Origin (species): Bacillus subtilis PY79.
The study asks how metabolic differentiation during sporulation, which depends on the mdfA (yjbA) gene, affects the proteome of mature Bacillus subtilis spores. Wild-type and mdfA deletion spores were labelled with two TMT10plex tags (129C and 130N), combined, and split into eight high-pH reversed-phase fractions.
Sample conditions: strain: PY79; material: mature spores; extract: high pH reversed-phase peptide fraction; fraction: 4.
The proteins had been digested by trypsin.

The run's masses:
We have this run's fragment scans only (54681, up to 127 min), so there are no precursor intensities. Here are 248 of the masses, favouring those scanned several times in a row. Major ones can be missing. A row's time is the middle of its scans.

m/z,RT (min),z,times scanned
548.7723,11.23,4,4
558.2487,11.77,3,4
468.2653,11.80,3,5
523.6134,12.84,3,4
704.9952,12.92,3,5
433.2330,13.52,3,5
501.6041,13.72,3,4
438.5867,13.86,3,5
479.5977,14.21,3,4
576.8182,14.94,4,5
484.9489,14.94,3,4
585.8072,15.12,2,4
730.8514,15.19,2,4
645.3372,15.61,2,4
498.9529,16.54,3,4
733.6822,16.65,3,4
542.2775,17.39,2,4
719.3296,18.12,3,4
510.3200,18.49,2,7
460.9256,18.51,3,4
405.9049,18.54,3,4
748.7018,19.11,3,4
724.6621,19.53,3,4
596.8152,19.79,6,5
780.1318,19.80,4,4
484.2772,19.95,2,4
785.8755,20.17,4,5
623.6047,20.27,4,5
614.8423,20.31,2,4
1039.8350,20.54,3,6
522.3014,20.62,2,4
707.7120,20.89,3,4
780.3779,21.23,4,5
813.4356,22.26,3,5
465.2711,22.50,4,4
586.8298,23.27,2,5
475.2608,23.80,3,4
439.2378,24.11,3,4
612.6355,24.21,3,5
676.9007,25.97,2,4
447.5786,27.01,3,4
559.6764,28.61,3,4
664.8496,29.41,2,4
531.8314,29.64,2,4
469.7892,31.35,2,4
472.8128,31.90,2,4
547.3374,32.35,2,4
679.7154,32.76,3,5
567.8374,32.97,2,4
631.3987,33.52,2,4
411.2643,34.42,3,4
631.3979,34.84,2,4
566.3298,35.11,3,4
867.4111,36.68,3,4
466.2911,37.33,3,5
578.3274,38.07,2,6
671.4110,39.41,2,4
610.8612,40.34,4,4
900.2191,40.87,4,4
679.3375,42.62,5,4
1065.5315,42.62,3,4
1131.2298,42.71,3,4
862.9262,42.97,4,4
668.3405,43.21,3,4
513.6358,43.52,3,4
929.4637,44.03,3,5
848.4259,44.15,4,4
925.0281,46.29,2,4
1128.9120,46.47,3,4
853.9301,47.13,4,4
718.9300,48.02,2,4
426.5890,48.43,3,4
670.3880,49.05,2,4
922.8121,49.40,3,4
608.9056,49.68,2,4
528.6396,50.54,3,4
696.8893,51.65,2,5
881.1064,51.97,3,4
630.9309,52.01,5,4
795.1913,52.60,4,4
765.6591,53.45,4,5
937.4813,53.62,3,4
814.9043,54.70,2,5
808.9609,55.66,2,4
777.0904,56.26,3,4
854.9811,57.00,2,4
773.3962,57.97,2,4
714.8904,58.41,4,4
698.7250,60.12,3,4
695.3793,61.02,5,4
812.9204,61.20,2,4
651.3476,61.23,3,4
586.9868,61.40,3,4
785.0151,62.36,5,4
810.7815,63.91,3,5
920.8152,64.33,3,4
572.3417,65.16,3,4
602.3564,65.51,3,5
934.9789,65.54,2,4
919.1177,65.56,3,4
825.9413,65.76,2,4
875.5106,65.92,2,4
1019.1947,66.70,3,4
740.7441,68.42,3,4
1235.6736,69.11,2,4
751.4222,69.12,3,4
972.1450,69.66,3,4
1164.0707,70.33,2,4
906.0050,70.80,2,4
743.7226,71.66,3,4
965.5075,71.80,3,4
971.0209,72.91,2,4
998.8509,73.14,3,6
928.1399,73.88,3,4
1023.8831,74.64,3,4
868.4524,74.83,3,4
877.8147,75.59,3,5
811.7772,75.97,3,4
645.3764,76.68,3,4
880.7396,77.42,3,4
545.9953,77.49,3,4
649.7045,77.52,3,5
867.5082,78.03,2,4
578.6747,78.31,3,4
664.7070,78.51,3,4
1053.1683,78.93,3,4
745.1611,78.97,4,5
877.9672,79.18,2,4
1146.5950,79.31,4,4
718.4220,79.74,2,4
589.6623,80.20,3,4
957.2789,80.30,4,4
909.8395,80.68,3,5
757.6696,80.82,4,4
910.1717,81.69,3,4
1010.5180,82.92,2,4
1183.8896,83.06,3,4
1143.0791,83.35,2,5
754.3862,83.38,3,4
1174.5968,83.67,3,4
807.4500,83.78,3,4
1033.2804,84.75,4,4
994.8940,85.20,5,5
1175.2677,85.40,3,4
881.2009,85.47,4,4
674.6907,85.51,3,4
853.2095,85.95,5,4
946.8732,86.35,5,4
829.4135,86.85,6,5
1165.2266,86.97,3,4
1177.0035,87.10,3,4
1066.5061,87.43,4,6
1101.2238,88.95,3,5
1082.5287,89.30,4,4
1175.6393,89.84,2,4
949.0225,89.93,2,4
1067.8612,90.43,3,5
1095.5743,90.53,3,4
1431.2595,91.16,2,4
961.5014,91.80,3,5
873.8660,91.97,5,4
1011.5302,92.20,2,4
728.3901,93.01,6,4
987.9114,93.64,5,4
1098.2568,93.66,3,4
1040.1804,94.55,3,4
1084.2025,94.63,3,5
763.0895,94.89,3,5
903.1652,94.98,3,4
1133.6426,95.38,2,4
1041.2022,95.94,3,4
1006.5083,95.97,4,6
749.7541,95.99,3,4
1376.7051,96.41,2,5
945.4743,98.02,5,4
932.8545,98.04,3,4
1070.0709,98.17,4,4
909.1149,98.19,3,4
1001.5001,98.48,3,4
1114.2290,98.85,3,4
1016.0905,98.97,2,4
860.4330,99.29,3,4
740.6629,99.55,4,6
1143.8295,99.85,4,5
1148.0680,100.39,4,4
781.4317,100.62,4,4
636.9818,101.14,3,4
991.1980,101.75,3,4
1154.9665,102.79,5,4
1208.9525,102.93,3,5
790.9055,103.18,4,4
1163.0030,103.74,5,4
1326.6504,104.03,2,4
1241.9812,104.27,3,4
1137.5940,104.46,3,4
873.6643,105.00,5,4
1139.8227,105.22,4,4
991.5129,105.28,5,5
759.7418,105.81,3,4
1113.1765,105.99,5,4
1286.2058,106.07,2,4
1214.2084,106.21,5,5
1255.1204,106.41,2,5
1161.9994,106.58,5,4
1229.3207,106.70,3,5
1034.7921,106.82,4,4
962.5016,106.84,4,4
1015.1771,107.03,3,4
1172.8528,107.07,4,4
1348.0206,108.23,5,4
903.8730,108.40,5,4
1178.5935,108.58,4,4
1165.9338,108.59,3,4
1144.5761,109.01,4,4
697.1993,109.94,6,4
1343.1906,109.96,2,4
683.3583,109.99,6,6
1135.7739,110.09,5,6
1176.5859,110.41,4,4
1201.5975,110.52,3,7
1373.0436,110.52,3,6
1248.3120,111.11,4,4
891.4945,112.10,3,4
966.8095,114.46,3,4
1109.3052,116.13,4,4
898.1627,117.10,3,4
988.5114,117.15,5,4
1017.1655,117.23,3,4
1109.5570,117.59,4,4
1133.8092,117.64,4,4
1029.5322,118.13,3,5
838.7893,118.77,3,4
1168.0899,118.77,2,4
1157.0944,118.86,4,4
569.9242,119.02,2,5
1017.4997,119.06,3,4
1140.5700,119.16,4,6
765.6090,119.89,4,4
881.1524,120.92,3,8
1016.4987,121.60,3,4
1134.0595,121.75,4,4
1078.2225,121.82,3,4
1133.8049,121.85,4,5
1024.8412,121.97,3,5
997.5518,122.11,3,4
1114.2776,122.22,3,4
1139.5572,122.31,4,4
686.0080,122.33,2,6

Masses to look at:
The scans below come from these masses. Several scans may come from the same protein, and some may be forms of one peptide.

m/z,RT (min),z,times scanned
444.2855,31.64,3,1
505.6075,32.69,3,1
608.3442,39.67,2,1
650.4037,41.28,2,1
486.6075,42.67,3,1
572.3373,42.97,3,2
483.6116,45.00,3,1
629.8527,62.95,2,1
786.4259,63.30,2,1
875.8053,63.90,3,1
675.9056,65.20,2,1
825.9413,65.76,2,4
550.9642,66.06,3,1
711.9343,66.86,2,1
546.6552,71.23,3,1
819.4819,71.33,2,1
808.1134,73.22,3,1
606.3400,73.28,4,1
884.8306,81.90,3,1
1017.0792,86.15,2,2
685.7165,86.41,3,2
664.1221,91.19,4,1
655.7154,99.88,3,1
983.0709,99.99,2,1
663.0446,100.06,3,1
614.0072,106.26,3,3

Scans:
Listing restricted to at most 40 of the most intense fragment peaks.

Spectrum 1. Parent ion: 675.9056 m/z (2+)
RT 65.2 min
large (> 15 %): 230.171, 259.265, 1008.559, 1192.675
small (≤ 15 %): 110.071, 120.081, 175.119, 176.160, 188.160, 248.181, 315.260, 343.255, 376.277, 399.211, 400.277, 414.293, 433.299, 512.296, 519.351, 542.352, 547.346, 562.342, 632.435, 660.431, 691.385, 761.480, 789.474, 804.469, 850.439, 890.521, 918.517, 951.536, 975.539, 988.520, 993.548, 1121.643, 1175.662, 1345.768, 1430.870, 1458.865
Peaks accounted for: 376.277: y1 +K[+229.1629], 433.299: y2 +G, 562.342: y3 +E, 691.385: y4 +E, 804.469: y5 +L, 951.536: y6 +F, 1008.559: y7 +G, 343.255: b1 +[+229.1629]-I, 400.277: b2 +G, 547.346: b3 +F, 660.431: b4 +L, 789.474: b5 +E, 918.517: b6 +E, 975.539: b7 +G, 315.260: a1, 519.351: a3, 632.435: a4, 761.480: a5, 890.521: a6, 120.081: imm. F, 230.171: tag ion
Suggested sequence: [+229.1629]-IGFLEEGK[+229.1629] - 0.99

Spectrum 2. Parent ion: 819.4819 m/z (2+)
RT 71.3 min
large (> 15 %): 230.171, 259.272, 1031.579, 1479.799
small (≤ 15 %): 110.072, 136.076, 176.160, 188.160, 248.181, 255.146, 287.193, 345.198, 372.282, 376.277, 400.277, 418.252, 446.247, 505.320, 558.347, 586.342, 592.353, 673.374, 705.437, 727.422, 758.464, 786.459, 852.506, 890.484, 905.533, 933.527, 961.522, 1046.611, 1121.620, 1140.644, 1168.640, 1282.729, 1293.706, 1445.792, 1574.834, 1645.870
Peaks accounted for: 376.277: y1 +K[+229.1629], 505.320: y2 +E, 592.353: y3 +S, 705.437: y4 +I, 852.506: y5 +F, 287.193: b1 +[+229.1629]-G, 400.277: b2 +I, 586.342: b4 +GE, 673.374: b5 +S, 786.459: b6 +L, 933.527: b7 +F, 1046.611: b8 +I, 372.282: a2, 558.347: a4, 758.464: a6, 905.533: a7, 230.171: tag ion
Suggested sequence: [+229.1629]-GIGESLFISEK[+229.1629] - 0.99

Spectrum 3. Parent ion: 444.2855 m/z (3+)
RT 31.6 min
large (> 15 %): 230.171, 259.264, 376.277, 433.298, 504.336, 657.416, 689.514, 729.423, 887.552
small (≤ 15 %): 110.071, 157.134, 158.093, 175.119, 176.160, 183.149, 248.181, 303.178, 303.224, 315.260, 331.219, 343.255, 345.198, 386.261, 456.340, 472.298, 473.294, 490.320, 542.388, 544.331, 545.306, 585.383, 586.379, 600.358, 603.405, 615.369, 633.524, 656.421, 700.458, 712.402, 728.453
Peaks accounted for: 376.277: y1 +K[+229.1629], 433.298: y2 +G, 504.336: y3 +A, 603.405: y4 +V, 542.388: b3 +ALK[+229.1629], 657.416: b4 +D, 728.453: b5 +A, 586.379: y4-NH3, 157.134: a2, 700.458: a5, 544.331: internal K[+229.1629]DA, 230.171: tag ion
Suggested sequence: ALK[+229.1629]DAVAGK[+229.1629] - 0.99

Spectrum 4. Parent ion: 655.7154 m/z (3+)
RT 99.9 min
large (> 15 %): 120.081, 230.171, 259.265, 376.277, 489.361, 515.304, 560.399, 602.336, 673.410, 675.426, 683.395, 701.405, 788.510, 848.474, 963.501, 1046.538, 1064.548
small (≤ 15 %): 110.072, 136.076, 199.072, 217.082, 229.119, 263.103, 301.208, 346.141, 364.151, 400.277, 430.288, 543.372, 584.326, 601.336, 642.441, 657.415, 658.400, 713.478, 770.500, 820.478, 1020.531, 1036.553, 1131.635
Peaks accounted for: 376.277: y1 +K[+229.1629], 489.361: y2 +L, 560.399: y3 +A, 675.426: y4 +D, 788.510: y5 +L, 301.208: b1 +[+229.1629]-A, 400.277: b2 +V, 515.304: b3 +D, 602.336: b4 +S, 701.405: b5 +V, 848.474: b6 +F, 963.501: b7 +D, 1064.548: b8 +T, 543.372: y3-NH3, 657.415: y4-H2O, 658.400: y4-NH3, 770.500: y5-H2O, 584.326: b4-H2O, 683.395: b5-H2O, 1046.538: b8-H2O, 673.410: a5, 820.478: a6, 1036.553: a8, 199.072: internal DT-H2O, 217.082: internal DT, 229.119: internal LD, 263.103: internal FD, 346.141: internal FDT-H2O, 364.151: internal FDT, 120.081: imm. F, 230.171: tag ion
Suggested sequence: [+229.1629]-AVDSVFDTILDALK[+229.1629] - 0.99

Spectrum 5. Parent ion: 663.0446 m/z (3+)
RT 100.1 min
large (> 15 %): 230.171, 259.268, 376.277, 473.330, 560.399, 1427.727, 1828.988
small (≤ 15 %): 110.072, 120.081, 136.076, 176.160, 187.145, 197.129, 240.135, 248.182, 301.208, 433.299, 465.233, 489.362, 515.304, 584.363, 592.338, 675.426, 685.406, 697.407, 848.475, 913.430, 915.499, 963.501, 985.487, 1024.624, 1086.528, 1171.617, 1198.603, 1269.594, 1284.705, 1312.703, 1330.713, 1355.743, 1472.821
Against scan 4, the neutral mass is about 21.99 Da heavier. Recurring here: scan 4's b1, b3, b6, y1, y2, y3 and y4. Moved by the same mass: that scan's b7 to 985.487, b8 to 1086.528.
Peaks accounted for: 376.277: y1 +K[+229.1629], 489.362: y2 +L, 560.399: y3 +A, 675.426: y4 +D, 1472.821: y11, 301.208: b1 +[+229.1629]-A, 515.304: b3 +VD, 848.475: b6 +SVF, 985.487: b7 +D[+21.9819], 1086.528: b8 +T, 1312.703: b10 +IL, 1427.727: b11 +D, 1284.705: a10, 465.233: internal D[+21.9819]TIL, 120.081: imm. F, 230.171: tag ion
Suggested sequence: [+229.1629]-AVDSVFDTILDALK[+229.1629] with a sodium ion in place of a proton (+21.982 Da); the site is not settled - 0.90

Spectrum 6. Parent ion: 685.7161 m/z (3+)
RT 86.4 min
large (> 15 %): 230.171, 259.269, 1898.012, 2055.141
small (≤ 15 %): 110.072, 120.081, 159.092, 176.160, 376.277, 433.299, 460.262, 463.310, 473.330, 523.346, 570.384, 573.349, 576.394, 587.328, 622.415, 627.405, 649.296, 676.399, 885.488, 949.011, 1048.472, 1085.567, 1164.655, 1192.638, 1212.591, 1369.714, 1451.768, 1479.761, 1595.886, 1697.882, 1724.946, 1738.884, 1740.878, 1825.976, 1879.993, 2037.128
Peaks accounted for: 376.277: y1 +K[+229.1629], 463.310: y2 +S, 576.394: y3 +L, 1085.567: y8, 1369.714: y11 +NAV, 1595.886: y13 +LI, 1724.946: y14 +E, 460.262: b2 +[+229.1629]-TE, 573.349: b3 +L, 1192.638: b9, 1479.761: b12 +ASE, 1164.655: a9, 1451.768: a12, 2055.141: prec, 230.171: tag ion
Suggested sequence: [+229.1629]-TELINAVAEASELSK[+229.1629], carrying a sodium ion in place of a proton (+21.982 Da) at an undetermined site - 0.40

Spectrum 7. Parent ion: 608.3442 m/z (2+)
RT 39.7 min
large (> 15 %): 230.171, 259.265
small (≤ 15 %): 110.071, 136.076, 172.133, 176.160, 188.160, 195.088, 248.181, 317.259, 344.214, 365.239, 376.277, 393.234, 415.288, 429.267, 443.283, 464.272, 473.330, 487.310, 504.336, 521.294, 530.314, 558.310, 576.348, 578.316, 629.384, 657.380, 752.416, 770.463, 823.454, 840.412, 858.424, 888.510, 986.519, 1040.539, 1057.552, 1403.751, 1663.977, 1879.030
Peaks accounted for: 376.277: y1 +K[+229.1629], 752.416: y5, 823.454: y6 +A, 393.234: b1 +[+229.1629]-Y, 464.272: b2 +A, 521.294: b3 +G, 578.316: b4 +G, 840.412: b6 +FD, 365.239: a1, 136.076: imm. Y, 230.171: tag ion
Suggested sequence: [+229.1629]-YAGGFDK[+229.1629] - 0.90
Probably mixed in: [+229.1629]-AGAEVIHGPLNDIHTSGHGGQEEQK[+229.1629] (5+), giving 429.267: b3, 504.336: y2, 558.310: b4, 657.380: b5, 770.463: b6, 1403.751: b12

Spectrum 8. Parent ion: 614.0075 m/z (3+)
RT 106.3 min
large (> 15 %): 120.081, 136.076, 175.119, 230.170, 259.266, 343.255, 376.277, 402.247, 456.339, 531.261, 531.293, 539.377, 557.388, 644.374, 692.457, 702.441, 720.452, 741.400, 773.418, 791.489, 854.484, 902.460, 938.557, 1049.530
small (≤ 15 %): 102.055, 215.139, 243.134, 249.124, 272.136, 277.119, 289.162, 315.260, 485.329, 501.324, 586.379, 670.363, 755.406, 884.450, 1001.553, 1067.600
Peaks accounted for: 175.119: y1 +R, 289.162: y2 +N, 402.247: y3 +L, 531.293: y4 +E, 644.374: y5 +L, 773.418: y6 +E, 902.460: y7 +E, 1049.530: y8 +F, 343.255: b1 +[+229.1629]-L, 456.339: b2 +I, 557.388: b3 +T, 720.452: b4 +Y, 791.489: b5 +A, 938.557: b6 +F, 1067.600: b7 +E, 272.136: y2-NH3, 755.406: y6-H2O, 884.450: y7-H2O, 539.377: b3-H2O, 702.441: b4-H2O, 315.260: a1, 692.457: a4, 215.139: internal IT, 243.134: internal EL, 249.124: internal FE-CO, 277.119: internal FE, 102.055: imm. E, 120.081: imm. F, 136.076: imm. Y, 230.170: tag ion
Suggested sequence: [+229.1629]-LITYAFEELELNR - 0.99

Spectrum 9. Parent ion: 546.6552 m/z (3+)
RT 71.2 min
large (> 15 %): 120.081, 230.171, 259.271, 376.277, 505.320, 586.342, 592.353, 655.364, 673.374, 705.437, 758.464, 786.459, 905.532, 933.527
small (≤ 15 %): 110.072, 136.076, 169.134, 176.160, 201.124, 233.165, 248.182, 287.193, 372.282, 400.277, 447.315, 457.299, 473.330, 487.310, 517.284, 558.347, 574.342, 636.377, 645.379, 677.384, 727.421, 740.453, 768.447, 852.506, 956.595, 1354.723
The same neutral mass as scan 2, at another charge and at about the same time. Recurring here: that scan's b5, b6, b7, y1, y2, y3, y4 and y5.
Peaks accounted for: 376.277: y1 +K[+229.1629], 505.320: y2 +E, 592.353: y3 +S, 705.437: y4 +I, 852.506: y5 +F, 287.193: b1 +[+229.1629]-G, 400.277: b2 +I, 457.299: b3 +G, 586.342: b4 +E, 673.374: b5 +S, 786.459: b6 +L, 933.527: b7 +F, 487.310: y2-H2O, 574.342: y3-H2O, 655.364: b5-H2O, 768.447: b6-H2O, 372.282: a2, 558.347: a4, 645.379: a5, 758.464: a6, 905.532: a7, 201.124: internal SL, 120.081: imm. F, 230.171: tag ion
Suggested sequence: [+229.1629]-GIGESLFISEK[+229.1629] - 0.99

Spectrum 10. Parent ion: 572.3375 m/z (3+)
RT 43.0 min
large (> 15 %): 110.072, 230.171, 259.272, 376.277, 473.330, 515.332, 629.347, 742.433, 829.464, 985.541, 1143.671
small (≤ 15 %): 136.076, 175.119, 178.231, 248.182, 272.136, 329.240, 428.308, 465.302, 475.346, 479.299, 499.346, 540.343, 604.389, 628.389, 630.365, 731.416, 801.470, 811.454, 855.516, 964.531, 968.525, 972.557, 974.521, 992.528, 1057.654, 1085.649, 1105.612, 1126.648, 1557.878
Peaks accounted for: 376.277: y1 +K[+229.1629], 473.330: y2 +P, 329.240: b1 +[+229.1629]-V, 428.308: b2 +V, 499.346: b3 +A, 628.389: b4 +E, 742.433: b6 +GG, 829.464: b7 +S, 992.528: b8 +Y, 1105.612: b9 +L, 811.454: b7-H2O, 974.521: b8-H2O, 801.470: a7, 964.531: a8, 110.072: imm. H, 136.076: imm. Y, 230.171: tag ion
Suggested sequence: [+229.1629]-VVAEGGSYLHPK[+229.1629] - 0.99

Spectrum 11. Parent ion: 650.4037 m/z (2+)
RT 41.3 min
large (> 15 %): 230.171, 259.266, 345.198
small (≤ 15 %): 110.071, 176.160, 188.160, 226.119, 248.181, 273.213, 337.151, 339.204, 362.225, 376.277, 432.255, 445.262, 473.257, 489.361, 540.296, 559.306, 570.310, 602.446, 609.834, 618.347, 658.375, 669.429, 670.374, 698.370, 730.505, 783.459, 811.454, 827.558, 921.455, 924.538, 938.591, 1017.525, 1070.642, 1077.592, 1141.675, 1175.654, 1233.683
Peaks accounted for: 376.277: y1 +K[+229.1629], 489.361: y2 +I, 602.446: y3 +L, 730.505: y4 +Q, 827.558: y5 +P, 345.198: b1 +[+229.1629]-D, 473.257: b2 +Q, 570.310: b3 +P, 698.370: b4 +Q, 811.454: b5 +L, 924.538: b6 +I, 938.591: y6-NH3, 445.262: a2, 670.374: a4, 783.459: a5, 339.204: internal PQL, 230.171: tag ion
Suggested sequence: [+229.1629]-DQPQLIK[+229.1629] - 0.99

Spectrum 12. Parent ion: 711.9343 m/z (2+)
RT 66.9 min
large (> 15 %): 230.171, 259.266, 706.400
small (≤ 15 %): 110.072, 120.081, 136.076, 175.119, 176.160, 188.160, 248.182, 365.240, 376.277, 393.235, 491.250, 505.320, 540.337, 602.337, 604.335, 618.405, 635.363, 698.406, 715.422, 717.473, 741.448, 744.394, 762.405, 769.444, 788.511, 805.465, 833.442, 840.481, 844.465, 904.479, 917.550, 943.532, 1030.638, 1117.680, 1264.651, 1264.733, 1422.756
Peaks accounted for: 505.320: y2 +K[+229.1629]E, 618.405: y3 +L, 717.473: y4 +V, 788.511: y5 +A, 917.550: y6 +E, 1030.638: y7 +I, 393.235: b1 +[+229.1629]-Y, 635.363: b3 +IE, 706.400: b4 +A, 805.465: b5 +V, 365.240: a1, 136.076: imm. Y, 230.171: tag ion
Suggested sequence: [+229.1629]-YIEAVLK[+229.1629]E - 0.99

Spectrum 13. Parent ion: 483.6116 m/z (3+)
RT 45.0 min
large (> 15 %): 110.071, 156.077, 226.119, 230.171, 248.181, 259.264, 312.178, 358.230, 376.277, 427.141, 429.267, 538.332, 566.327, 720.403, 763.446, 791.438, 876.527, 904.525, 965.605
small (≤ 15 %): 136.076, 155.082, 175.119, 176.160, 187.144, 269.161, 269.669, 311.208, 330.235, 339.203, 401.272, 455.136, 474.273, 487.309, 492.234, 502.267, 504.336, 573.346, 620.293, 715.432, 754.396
Peaks accounted for: 156.077: y1 +H, 269.161: y2 +L, 358.230: b1 +[+229.1629]-Q, 429.267: b2 +A, 566.327: b3 +H, 720.403: b5 +PG, 791.438: b6 +A, 904.525: b7 +I, 330.235: a1, 401.272: a2, 538.332: a3, 763.446: a6, 876.527: a7, 155.082: internal PG, 226.119: internal PGA, 339.203: internal PGAI, 502.267: internal PGAIY, 110.071: imm. H, 136.076: imm. Y, 230.171: tag ion
Suggested sequence: [+229.1629]-QAHPGAIYLLH - 0.99

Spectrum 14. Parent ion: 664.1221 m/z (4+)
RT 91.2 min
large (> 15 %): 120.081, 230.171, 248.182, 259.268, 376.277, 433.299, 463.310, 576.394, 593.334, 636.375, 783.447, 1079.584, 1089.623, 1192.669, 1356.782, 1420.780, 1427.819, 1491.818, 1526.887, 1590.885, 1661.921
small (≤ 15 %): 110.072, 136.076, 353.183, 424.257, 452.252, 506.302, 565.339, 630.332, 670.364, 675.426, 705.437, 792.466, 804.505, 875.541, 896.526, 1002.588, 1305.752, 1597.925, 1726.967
Peaks accounted for: 376.277: y1 +K[+229.1629], 463.310: y2 +S, 576.394: y3 +L, 705.437: y4 +E, 792.466: y5 +S, 1079.584: b5, 1192.669: b6 +L, 1305.752: b7 +I, 1420.780: b8 +N[+0.9840], 1491.818: b9 +A, 1590.885: b10 +V, 1661.921: b11 +A, 1356.782: b8-CH4SO, 1427.819: b9-CH4SO, 1526.887: b10-CH4SO, 1597.925: b11-CH4SO, 1726.967: b12-CH4SO, 230.171: tag ion
Suggested sequence: [+229.1629]-M[+15.9949]N[+0.9840]K[+229.1629]TELIN[+0.9840]AVAEASELSK[+229.1629] - 0.95

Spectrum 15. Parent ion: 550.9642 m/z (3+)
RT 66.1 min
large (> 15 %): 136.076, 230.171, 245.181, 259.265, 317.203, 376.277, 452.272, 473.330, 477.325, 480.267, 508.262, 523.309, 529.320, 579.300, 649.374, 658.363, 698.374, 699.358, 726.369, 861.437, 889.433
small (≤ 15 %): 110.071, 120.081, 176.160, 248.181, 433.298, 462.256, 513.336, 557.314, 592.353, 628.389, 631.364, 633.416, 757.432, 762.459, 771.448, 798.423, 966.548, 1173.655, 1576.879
Peaks accounted for: 376.277: y1 +K[+229.1629], 477.325: y2 +T, 592.353: y3 +N[+0.9840], 649.374: y4 +G, 762.459: y5 +L, 508.262: b2 +[+229.1629]-YD, 579.300: b3 +A, 726.369: b4 +F, 889.433: b5 +Y, 631.364: y4-H2O, 480.267: a2, 698.374: a4, 861.437: a5, 120.081: imm. F, 136.076: imm. Y, 230.171: tag ion
Suggested sequence: [+229.1629]-YDAFYLGN[+0.9840]TK[+229.1629] - 0.99

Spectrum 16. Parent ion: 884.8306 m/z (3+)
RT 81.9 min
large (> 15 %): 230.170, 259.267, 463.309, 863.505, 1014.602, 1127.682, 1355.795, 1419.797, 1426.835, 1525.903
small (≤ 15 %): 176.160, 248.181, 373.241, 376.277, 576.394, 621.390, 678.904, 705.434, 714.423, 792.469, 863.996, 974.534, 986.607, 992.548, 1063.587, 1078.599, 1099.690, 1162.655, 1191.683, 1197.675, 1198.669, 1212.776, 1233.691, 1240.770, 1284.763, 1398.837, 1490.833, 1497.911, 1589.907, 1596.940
Against scan 14, the neutral mass is about 0.99 Da lighter. Recurring here: scan 14's y1, y2, y3, y4 and y5. Moved by the same mass: that scan's b5 to 1078.599, b6 to 1191.683, b8 to 1419.797, b9 to 1490.833, b10 to 1589.907.
Peaks accounted for: 376.277: y1 +K[+229.1629], 463.309: y2 +S, 576.394: y3 +L, 705.434: y4 +E, 792.469: y5 +S, 863.505: y6 +A, 992.548: y7 +E, 1063.587: y8 +A, 1162.655: y9 +V, 1233.691: y10 +A, 1078.599: b5, 1191.683: b6 +L, 1419.797: b8 +IN[+0.9840], 1490.833: b9 +A, 1589.907: b10 +V, 974.534: b14^2, 1014.602: b5-CH4SO, 1127.682: b6-CH4SO, 1240.770: b7-CH4SO, 1355.795: b8-CH4SO, 1426.835: b9-CH4SO, 1525.903: b10-CH4SO, 1596.940: b11-CH4SO, 230.170: tag ion
Suggested sequence: [+229.1629]-M[+15.9949]NK[+229.1629]TELIN[+0.9840]AVAEASELSK[+229.1629] - 0.98

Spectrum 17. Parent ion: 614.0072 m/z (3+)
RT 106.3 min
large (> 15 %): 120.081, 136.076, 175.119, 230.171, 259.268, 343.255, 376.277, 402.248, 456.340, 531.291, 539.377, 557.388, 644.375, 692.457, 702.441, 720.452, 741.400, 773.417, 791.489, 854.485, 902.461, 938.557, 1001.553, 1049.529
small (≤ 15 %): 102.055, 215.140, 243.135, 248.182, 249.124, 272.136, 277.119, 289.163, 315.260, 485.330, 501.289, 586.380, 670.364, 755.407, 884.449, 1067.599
The same precursor as scan 8 and at about the same time. Shared peaks include that scan's y1, y2, y3, y4, y5, y6, y7 and y8.
Peaks accounted for: 175.119: y1 +R, 289.163: y2 +N, 402.248: y3 +L, 531.291: y4 +E, 644.375: y5 +L, 773.417: y6 +E, 902.461: y7 +E, 1049.529: y8 +F, 343.255: b1 +[+229.1629]-L, 456.340: b2 +I, 557.388: b3 +T, 720.452: b4 +Y, 791.489: b5 +A, 938.557: b6 +F, 1067.599: b7 +E, 272.136: y2-NH3, 755.407: y6-H2O, 884.449: y7-H2O, 539.377: b3-H2O, 702.441: b4-H2O, 315.260: a1, 692.457: a4, 215.140: internal IT, 243.135: internal EL, 249.124: internal FE-CO, 277.119: internal FE, 102.055: imm. E, 120.081: imm. F, 136.076: imm. Y, 230.171: tag ion
Suggested sequence: [+229.1629]-LITYAFEELELNR - 0.99

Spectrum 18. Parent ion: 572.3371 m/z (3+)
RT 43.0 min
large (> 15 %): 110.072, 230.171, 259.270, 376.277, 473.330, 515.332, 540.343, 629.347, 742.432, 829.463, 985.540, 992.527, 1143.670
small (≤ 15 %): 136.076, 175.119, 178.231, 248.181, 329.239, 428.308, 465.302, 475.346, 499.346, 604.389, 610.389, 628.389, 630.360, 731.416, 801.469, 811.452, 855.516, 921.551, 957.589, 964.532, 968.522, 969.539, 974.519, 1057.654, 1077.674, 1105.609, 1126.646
Same precursor as scan 10 and at about the same time. Recurring here: scan 10's b3, b4, b6, b7, b8, b9, y1 and y2.
Peaks accounted for: 376.277: y1 +K[+229.1629], 473.330: y2 +P, 610.389: y3 +H, 329.239: b1 +[+229.1629]-V, 428.308: b2 +V, 499.346: b3 +A, 628.389: b4 +E, 742.432: b6 +GG, 829.463: b7 +S, 992.527: b8 +Y, 1105.609: b9 +L, 811.452: b7-H2O, 974.519: b8-H2O, 801.469: a7, 964.532: a8, 110.072: imm. H, 136.076: imm. Y, 230.171: tag ion
Suggested sequence: [+229.1629]-VVAEGGSYLHPK[+229.1629] - 0.99

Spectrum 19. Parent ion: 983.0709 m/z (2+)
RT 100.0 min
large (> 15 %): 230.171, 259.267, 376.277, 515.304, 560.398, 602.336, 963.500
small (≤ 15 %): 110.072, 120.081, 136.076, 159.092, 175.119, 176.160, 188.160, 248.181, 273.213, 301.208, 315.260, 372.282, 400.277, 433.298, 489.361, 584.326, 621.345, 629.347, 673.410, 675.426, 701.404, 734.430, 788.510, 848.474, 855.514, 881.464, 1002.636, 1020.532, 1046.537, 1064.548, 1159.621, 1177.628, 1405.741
The same neutral mass as scan 4, in a different charge state and at about the same time. The peaks in common include scan 4's b6, b7, b8, y1, y2, y3, y4 and y5.
Peaks accounted for: 376.277: y1 +K[+229.1629], 489.361: y2 +L, 560.398: y3 +A, 675.426: y4 +D, 788.510: y5 +L, 1002.636: y7 +TI, 301.208: b1 +[+229.1629]-A, 400.277: b2 +V, 515.304: b3 +D, 602.336: b4 +S, 701.404: b5 +V, 848.474: b6 +F, 963.500: b7 +D, 1064.548: b8 +T, 1177.628: b9 +I, 1405.741: b11 +LD, 584.326: b4-H2O, 1046.537: b8-H2O, 1159.621: b9-H2O, 273.213: a1, 372.282: a2, 673.410: a5, 120.081: imm. F, 230.171: tag ion
Suggested sequence: [+229.1629]-AVDSVFDTILDALK[+229.1629] - 0.99

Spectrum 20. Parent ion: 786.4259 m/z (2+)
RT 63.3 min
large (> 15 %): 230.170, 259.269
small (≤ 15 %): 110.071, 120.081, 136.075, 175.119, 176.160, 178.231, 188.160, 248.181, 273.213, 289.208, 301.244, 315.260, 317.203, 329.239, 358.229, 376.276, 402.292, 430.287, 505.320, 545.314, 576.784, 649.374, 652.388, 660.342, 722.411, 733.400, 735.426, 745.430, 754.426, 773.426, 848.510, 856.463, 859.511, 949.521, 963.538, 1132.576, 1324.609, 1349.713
Peaks accounted for: 376.276: y1 +K[+229.1629], 505.320: y2 +E, 652.388: y3 +F, 317.203: b1 +[+229.1629]-S, 430.287: b2 +I, 545.314: b3 +D, 660.342: b4 +D, 773.426: b5 +L, 735.426: y4-CH4SO, 848.510: y5-CH4SO, 963.538: y6-CH4SO, 856.463: b6-CH4SO, 1132.576: b8-CH4SO, 289.208: a1, 402.292: a2, 745.430: a5, 754.426: prec-CH4SO^2, 120.081: imm. F, 230.170: tag ion
Suggested sequence: [+229.1629]-SIDDLM[+15.9949]FEK[+229.1629] - 0.99

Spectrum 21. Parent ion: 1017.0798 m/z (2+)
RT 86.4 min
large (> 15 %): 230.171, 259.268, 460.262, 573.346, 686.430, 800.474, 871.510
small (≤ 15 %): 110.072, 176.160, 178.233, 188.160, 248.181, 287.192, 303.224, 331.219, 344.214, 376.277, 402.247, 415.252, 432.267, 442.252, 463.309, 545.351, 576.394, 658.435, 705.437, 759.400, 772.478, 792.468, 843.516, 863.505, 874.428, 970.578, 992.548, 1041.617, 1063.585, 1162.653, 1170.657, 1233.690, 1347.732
Relative to scan 16, this peptide measures about 619.32 Da lighter. The peaks in common include that scan's y3, y4, y5, y6, y7, y8, y9 and y10. Shifted by that mass: scan 16's b8 to 800.474 (b5 here), b9 to 871.510 (b6 here), b10 to 970.578 (b7 here).
Peaks accounted for: 376.277: y1 +K[+229.1629], 463.309: y2 +S, 576.394: y3 +L, 705.437: y4 +E, 792.468: y5 +S, 863.505: y6 +A, 992.548: y7 +E, 1063.585: y8 +A, 1162.653: y9 +V, 1233.690: y10 +A, 1347.732: y11 +N, 331.219: b1 +[+229.1629]-T, 460.262: b2 +E, 573.346: b3 +L, 686.430: b4 +I, 800.474: b5 +N, 871.510: b6 +A, 970.578: b7 +V, 1041.617: b8 +A, 1170.657: b9 +E, 442.252: b2-H2O, 303.224: a1, 432.267: a2, 545.351: a3, 658.435: a4, 772.478: a5, 843.516: a6, 230.171: tag ion
Suggested sequence: [+229.1629]-TELINAVAEASELSK[+229.1629] - 0.99

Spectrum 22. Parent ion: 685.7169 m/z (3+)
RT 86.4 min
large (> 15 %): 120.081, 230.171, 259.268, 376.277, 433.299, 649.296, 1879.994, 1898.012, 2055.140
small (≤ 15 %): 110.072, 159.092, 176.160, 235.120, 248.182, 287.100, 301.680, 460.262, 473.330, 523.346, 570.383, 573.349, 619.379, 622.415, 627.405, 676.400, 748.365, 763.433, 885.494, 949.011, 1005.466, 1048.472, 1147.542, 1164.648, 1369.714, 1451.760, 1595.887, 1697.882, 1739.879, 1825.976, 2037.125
Peaks accounted for: 376.277: y1 +K[+229.1629], 885.494: y6, 1369.714: y11, 1595.887: y13 +LI, 460.262: b2 +[+229.1629]-TE, 573.349: b3 +L, 2055.140: prec, 230.171: tag ion
Suggested sequence: [+229.1629]-TELINAVAEASELSK[+229.1629] with a sodium ion in place of a proton (+21.982 Da) (unlocalised) - 0.40

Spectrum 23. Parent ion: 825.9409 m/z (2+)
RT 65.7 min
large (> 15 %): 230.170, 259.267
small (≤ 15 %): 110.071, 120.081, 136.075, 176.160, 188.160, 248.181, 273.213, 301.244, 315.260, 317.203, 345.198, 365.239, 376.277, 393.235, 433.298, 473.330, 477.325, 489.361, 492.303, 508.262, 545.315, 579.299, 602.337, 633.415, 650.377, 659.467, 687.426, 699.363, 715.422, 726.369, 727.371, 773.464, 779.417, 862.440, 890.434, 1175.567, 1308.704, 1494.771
The same neutral mass as scan 15, at another charge and at about the same time. Recurring here: scan 15's b2, b3, b4, y1 and y2.
Peaks accounted for: 376.277: y1 +K[+229.1629], 477.325: y2 +T, 393.235: b1 +[+229.1629]-Y, 508.262: b2 +D, 579.299: b3 +A, 726.369: b4 +F, 365.239: a1, 120.081: imm. F, 136.075: imm. Y, 230.170: tag ion
Suggested sequence: [+229.1629]-YDAFYLGN[+0.9840]TK[+229.1629] - 0.80 / [+229.1629]-YDAFYLGNTK[+229.1629] at M+1 - 0.05

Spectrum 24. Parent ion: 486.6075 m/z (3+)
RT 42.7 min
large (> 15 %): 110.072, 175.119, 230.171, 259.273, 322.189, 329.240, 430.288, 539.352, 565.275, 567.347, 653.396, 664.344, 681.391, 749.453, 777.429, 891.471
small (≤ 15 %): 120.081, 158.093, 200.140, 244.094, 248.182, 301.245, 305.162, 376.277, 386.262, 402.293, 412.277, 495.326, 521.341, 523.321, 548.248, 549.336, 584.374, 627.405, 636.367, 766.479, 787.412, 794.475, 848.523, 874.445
Peaks accounted for: 175.119: y1 +R, 322.189: y2 +F, 565.275: y4 +NE, 664.344: y5 +V, 777.429: y6 +L, 891.471: y7 +N, 329.240: b1 +[+229.1629]-V, 430.288: b2 +T, 567.347: b3 +H, 681.391: b4 +N, 794.475: b5 +L, 158.093: y1-NH3, 305.162: y2-NH3, 548.248: y4-NH3, 874.445: y7-NH3, 412.277: b2-H2O, 549.336: b3-H2O, 301.245: a1, 402.293: a2, 539.352: a3, 653.396: a4, 766.479: a5, 244.094: internal NE, 110.072: imm. H, 120.081: imm. F, 230.171: tag ion
Suggested sequence: [+229.1629]-VTHNLVNEFR - 0.99

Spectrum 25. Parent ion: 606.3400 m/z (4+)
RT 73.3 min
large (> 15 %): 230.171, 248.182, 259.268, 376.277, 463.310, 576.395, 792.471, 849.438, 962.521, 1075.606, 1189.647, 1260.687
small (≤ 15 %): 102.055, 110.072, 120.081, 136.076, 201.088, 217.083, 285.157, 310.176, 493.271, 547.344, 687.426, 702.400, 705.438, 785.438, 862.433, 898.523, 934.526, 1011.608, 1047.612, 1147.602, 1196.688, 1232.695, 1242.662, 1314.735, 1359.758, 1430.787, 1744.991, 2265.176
Compared with scan 16, this peptide measures about 230.14 Da lighter. The peaks in common include that scan's y1, y2, y3, y4 and y5. Shifted by that mass: scan 16's b8 to 1189.647, b9 to 1260.687, b10 to 1359.758.
Peaks accounted for: 376.277: y1 +K[+229.1629], 463.310: y2 +S, 576.395: y3 +L, 705.438: y4 +E, 792.471: y5 +S, 310.176: b3^2 +M[+15.9949]NK[+229.1629], 849.438: b5 +TE, 962.521: b6 +L, 1075.606: b7 +I, 1189.647: b8 +N, 1260.687: b9 +A, 1359.758: b10 +V, 1430.787: b11 +A, 687.426: y4-H2O, 785.438: b5-CH4SO, 898.523: b6-CH4SO, 1011.608: b7-CH4SO, 1196.688: b9-CH4SO, 934.526: a6, 1047.612: a7, 1232.695: a9, 201.088: internal AE, 217.083: internal SE, 285.157: internal NAV, 702.400: internal NK[+229.1629]TE, 102.055: imm. E, 230.171: tag ion
Suggested sequence: M[+15.9949]NK[+229.1629]TELINAVAEASELSK[+229.1629] - 0.99

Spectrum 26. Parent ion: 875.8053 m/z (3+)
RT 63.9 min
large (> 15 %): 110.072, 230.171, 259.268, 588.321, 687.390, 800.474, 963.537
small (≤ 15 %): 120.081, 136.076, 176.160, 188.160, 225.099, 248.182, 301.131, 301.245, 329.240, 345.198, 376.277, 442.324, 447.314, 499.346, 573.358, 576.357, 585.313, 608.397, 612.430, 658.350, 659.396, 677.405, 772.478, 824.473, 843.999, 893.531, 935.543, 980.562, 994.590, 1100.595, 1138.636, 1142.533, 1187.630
Peaks accounted for: 376.277: y1 +K[+229.1629], 447.314: y2 +A, 576.357: y3 +E, 677.405: y4 +T, 824.473: y5 +F, 980.562: y7 +GV, 1138.636: y9 +GT, 588.321: b4, 687.390: b5 +V, 800.474: b6 +I, 963.537: b7 +Y, 1100.595: b8 +H, 1187.630: b9 +S, 658.350: b11^2 +AG, 659.396: y4-H2O, 585.313: b9-H2O^2, 772.478: a6, 935.543: a7, 225.099: internal HS, 301.131: internal YH, 110.072: imm. H, 120.081: imm. F, 136.076: imm. Y, 230.171: tag ion
Suggested sequence: [+229.1629]-SGVDVIYHSAGATGTGVFTEAK[+229.1629] - 0.99

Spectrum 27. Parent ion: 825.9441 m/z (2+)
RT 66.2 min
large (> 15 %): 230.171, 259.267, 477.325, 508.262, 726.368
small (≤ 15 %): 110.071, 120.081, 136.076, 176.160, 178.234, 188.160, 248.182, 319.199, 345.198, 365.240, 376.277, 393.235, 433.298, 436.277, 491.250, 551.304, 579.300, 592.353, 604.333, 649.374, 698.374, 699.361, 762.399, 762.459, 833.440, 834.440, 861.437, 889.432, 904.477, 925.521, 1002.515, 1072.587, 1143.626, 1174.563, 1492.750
Same neutral mass as scan 15, in a different charge state and at about the same time. Recurring here: scan 15's b3, b4, b5, y1, y2, y3, y4 and y5.
Peaks accounted for: 376.277: y1 +K[+229.1629], 477.325: y2 +T, 592.353: y3 +N[+0.9840], 649.374: y4 +G, 762.459: y5 +L, 925.521: y6 +Y, 1072.587: y7 +F, 1143.626: y8 +A, 393.235: b1 +[+229.1629]-Y, 508.262: b2 +D, 579.300: b3 +A, 726.368: b4 +F, 889.432: b5 +Y, 1002.515: b6 +L, 1174.563: b8 +GN[+0.9840], 365.240: a1, 551.304: a3, 698.374: a4, 861.437: a5, 120.081: imm. F, 136.076: imm. Y, 230.171: tag ion
Suggested sequence: [+229.1629]-YDAFYLGN[+0.9840]TK[+229.1629] - 0.99

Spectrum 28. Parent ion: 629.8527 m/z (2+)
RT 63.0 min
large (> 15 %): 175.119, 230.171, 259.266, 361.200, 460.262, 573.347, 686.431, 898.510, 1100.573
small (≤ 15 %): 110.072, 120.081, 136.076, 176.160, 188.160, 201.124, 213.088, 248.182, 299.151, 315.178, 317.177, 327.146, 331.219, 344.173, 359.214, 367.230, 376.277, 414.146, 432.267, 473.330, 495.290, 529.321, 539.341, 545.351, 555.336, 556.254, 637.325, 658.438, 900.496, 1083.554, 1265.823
Peaks accounted for: 175.119: y1 +R, 361.200: y2 +W, 900.496: y7, 359.214: b1 +[+229.1629]-E, 460.262: b2 +T, 573.347: b3 +I, 686.431: b4 +I, 898.510: b6 +PD, 344.173: y2-NH3, 556.254: y4-NH3, 555.336: b3-H2O, 331.219: a1, 432.267: a2, 545.351: a3, 658.438: a4, 213.088: internal PD, 230.171: tag ion
Suggested sequence: [+229.1629]-ETIIPDWR - 0.99

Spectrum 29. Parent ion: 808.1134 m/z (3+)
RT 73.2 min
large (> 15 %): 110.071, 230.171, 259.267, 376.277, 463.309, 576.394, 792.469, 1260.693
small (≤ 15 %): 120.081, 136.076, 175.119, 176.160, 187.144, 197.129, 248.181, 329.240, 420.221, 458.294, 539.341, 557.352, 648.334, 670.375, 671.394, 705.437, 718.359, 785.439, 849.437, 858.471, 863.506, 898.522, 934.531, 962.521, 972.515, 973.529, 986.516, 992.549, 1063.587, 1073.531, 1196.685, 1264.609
The same neutral mass as scan 25, at another charge and at about the same time. Recurring here: scan 25's b5, b6, b9, y1, y2, y3, y4 and y5.
Peaks accounted for: 376.277: y1 +K[+229.1629], 463.309: y2 +S, 576.394: y3 +L, 705.437: y4 +E, 792.469: y5 +S, 863.506: y6 +A, 992.549: y7 +E, 1063.587: y8 +A, 849.437: b5, 962.521: b6 +L, 1260.693: b9 +INA, 785.439: b5-CH4SO, 898.522: b6-CH4SO, 1196.685: b9-CH4SO, 934.531: a6, 230.171: tag ion
Suggested sequence: M[+15.9949]NK[+229.1629]TELINAVAEASELSK[+229.1629] - 0.99

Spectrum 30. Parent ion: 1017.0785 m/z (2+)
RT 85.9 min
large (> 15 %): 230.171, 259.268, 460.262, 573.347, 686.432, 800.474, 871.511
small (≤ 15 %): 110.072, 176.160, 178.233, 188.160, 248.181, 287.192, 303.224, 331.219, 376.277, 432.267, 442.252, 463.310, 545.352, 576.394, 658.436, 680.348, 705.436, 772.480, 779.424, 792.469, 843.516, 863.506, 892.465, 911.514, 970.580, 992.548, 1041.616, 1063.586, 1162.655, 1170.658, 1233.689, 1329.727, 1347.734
The same precursor as scan 21. The peaks in common include that scan's y4, y5, y6, y7, y8, y9, y10 and y11.
Peaks accounted for: 376.277: y1 +K[+229.1629], 463.310: y2 +S, 576.394: y3 +L, 705.436: y4 +E, 792.469: y5 +S, 863.506: y6 +A, 992.548: y7 +E, 1063.586: y8 +A, 1162.655: y9 +V, 1233.689: y10 +A, 1347.734: y11 +N, 331.219: b1 +[+229.1629]-T, 460.262: b2 +E, 573.347: b3 +L, 686.432: b4 +I, 800.474: b5 +N, 871.511: b6 +A, 970.580: b7 +V, 1041.616: b8 +A, 1170.658: b9 +E, 1329.727: y11-H2O, 442.252: b2-H2O, 303.224: a1, 432.267: a2, 545.352: a3, 658.436: a4, 772.480: a5, 843.516: a6, 230.171: tag ion
Suggested sequence: [+229.1629]-TELINAVAEASELSK[+229.1629] - 0.99

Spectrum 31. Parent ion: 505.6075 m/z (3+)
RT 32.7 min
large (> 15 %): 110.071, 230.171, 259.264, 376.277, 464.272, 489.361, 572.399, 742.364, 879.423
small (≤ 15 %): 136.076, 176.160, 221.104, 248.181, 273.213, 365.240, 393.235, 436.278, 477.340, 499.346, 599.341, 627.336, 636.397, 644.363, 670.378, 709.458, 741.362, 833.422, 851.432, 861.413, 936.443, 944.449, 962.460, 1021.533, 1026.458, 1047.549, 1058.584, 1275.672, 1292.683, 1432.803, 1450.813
Peaks accounted for: 376.277: y1 +K[+229.1629], 489.361: y2 +I, 636.397: y3 +M[+15.9949], 393.235: b1 +[+229.1629]-Y, 464.272: b2 +A, 627.336: b3 +Y, 742.364: b4 +D, 879.423: b5 +H, 1026.458: b6 +M[+15.9949], 572.399: y3-CH4SO, 709.458: y4-CH4SO, 1058.584: y7-CH4SO, 861.413: b5-H2O, 962.460: b6-CH4SO, 365.240: a1, 436.278: a2, 599.341: a3, 851.432: a5, 110.071: imm. H, 136.076: imm. Y, 230.171: tag ion
Suggested sequence: [+229.1629]-YAYDHM[+15.9949]IK[+229.1629] - 0.99

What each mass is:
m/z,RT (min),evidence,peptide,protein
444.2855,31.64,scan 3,ALK[+229.1629]DAVAGK[+229.1629],hbs
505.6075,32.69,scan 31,[+229.1629]-YAYDHM[+15.9949]IK[+229.1629],pdaA
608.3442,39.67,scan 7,[+229.1629]-YAGGFDK[+229.1629],nupN
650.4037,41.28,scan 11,[+229.1629]-DQPQLIK[+229.1629],pdaA
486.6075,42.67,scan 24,[+229.1629]-VTHNLVNEFR,degU
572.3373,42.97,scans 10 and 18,[+229.1629]-VVAEGGSYLHPK[+229.1629],degU
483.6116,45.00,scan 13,[+229.1629]-QAHPGAIYLLH,pdaA
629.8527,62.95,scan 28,[+229.1629]-ETIIPDWR,ydaF
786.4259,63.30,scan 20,[+229.1629]-SIDDLM[+15.9949]FEK[+229.1629],pdaA
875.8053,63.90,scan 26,[+229.1629]-SGVDVIYHSAGATGTGVFTEAK[+229.1629],nupN
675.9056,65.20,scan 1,[+229.1629]-IGFLEEGK[+229.1629],ydaF
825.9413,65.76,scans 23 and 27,[+229.1629]-YDAFYLGN[+0.9840]TK[+229.1629],pdaA
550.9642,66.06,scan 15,[+229.1629]-YDAFYLGN[+0.9840]TK[+229.1629],pdaA
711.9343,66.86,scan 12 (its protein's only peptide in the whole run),[+229.1629]-YIEAVLK[+229.1629]E,mrpD (rests on one peptide)
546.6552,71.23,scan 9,[+229.1629]-GIGESLFISEK[+229.1629],degU
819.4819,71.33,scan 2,[+229.1629]-GIGESLFISEK[+229.1629],degU
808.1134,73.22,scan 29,M[+15.9949]NK[+229.1629]TELINAVAEASELSK[+229.1629],hbs
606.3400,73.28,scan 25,M[+15.9949]NK[+229.1629]TELINAVAEASELSK[+229.1629],hbs
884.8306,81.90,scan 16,[+229.1629]-M[+15.9949]NK[+229.1629]TELIN[+0.9840]AVAEASELSK[+229.1629],hbs
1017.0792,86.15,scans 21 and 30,[+229.1629]-TELINAVAEASELSK[+229.1629],hbs
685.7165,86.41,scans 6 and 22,"[+229.1629]-TELINAVAEASELSK[+229.1629], carrying a sodium ion in place of a proton (+21.982 Da) at an undetermined site (only a guess)","hbs, if the peptide is right"
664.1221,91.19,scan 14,[+229.1629]-M[+15.9949]N[+0.9840]K[+229.1629]TELIN[+0.9840]AVAEASELSK[+229.1629],hbs
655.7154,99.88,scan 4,[+229.1629]-AVDSVFDTILDALK[+229.1629],hbs
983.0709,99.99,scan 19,[+229.1629]-AVDSVFDTILDALK[+229.1629],hbs
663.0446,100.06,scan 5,[+229.1629]-AVDSVFDTILDALK[+229.1629] with a sodium ion in place of a proton (+21.982 Da) (unlocalised),hbs
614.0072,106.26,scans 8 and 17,[+229.1629]-LITYAFEELELNR,ydaF

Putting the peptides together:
- Scans 1, 8, 17 and 28: 3 peptides of Putative ribosomal N-acetyltransferase YdaF (ydaF, P96579). These scans cover residues 52-59, 117-129 and 148-155 of its 183 residues.
- Scans 2, 9, 10, 18 and 24: 3 peptides of Transcriptional regulatory protein DegU (degU, P13800). These scans cover residues 119-140 and 185-195 of its 229 residues.
- Scans 3, 4, 5, 14, 16, 19, 21, 25, 29 and 30: 4 peptides of DNA-binding protein HU 1 (hbs, P08821). These scans cover residues 1-18, 24-37 and 84-92 of its 92 residues. Scans 6 and 22 may belong here too.
- Scans 7 and 26: 2 peptides of ABC transporter guanosine-binding protein NupN (nupN, O05252). These scans cover residues 202-208 and 222-243 of its 359 residues.
- Scans 11, 13, 15, 20, 23, 27 and 31: 5 peptides of Peptidoglycan-N-acetylmuramic acid deacetylase PdaA (pdaA, O34928). These scans cover residues 55-64, 106-112, 204-222 and 248-256 of its 263 residues.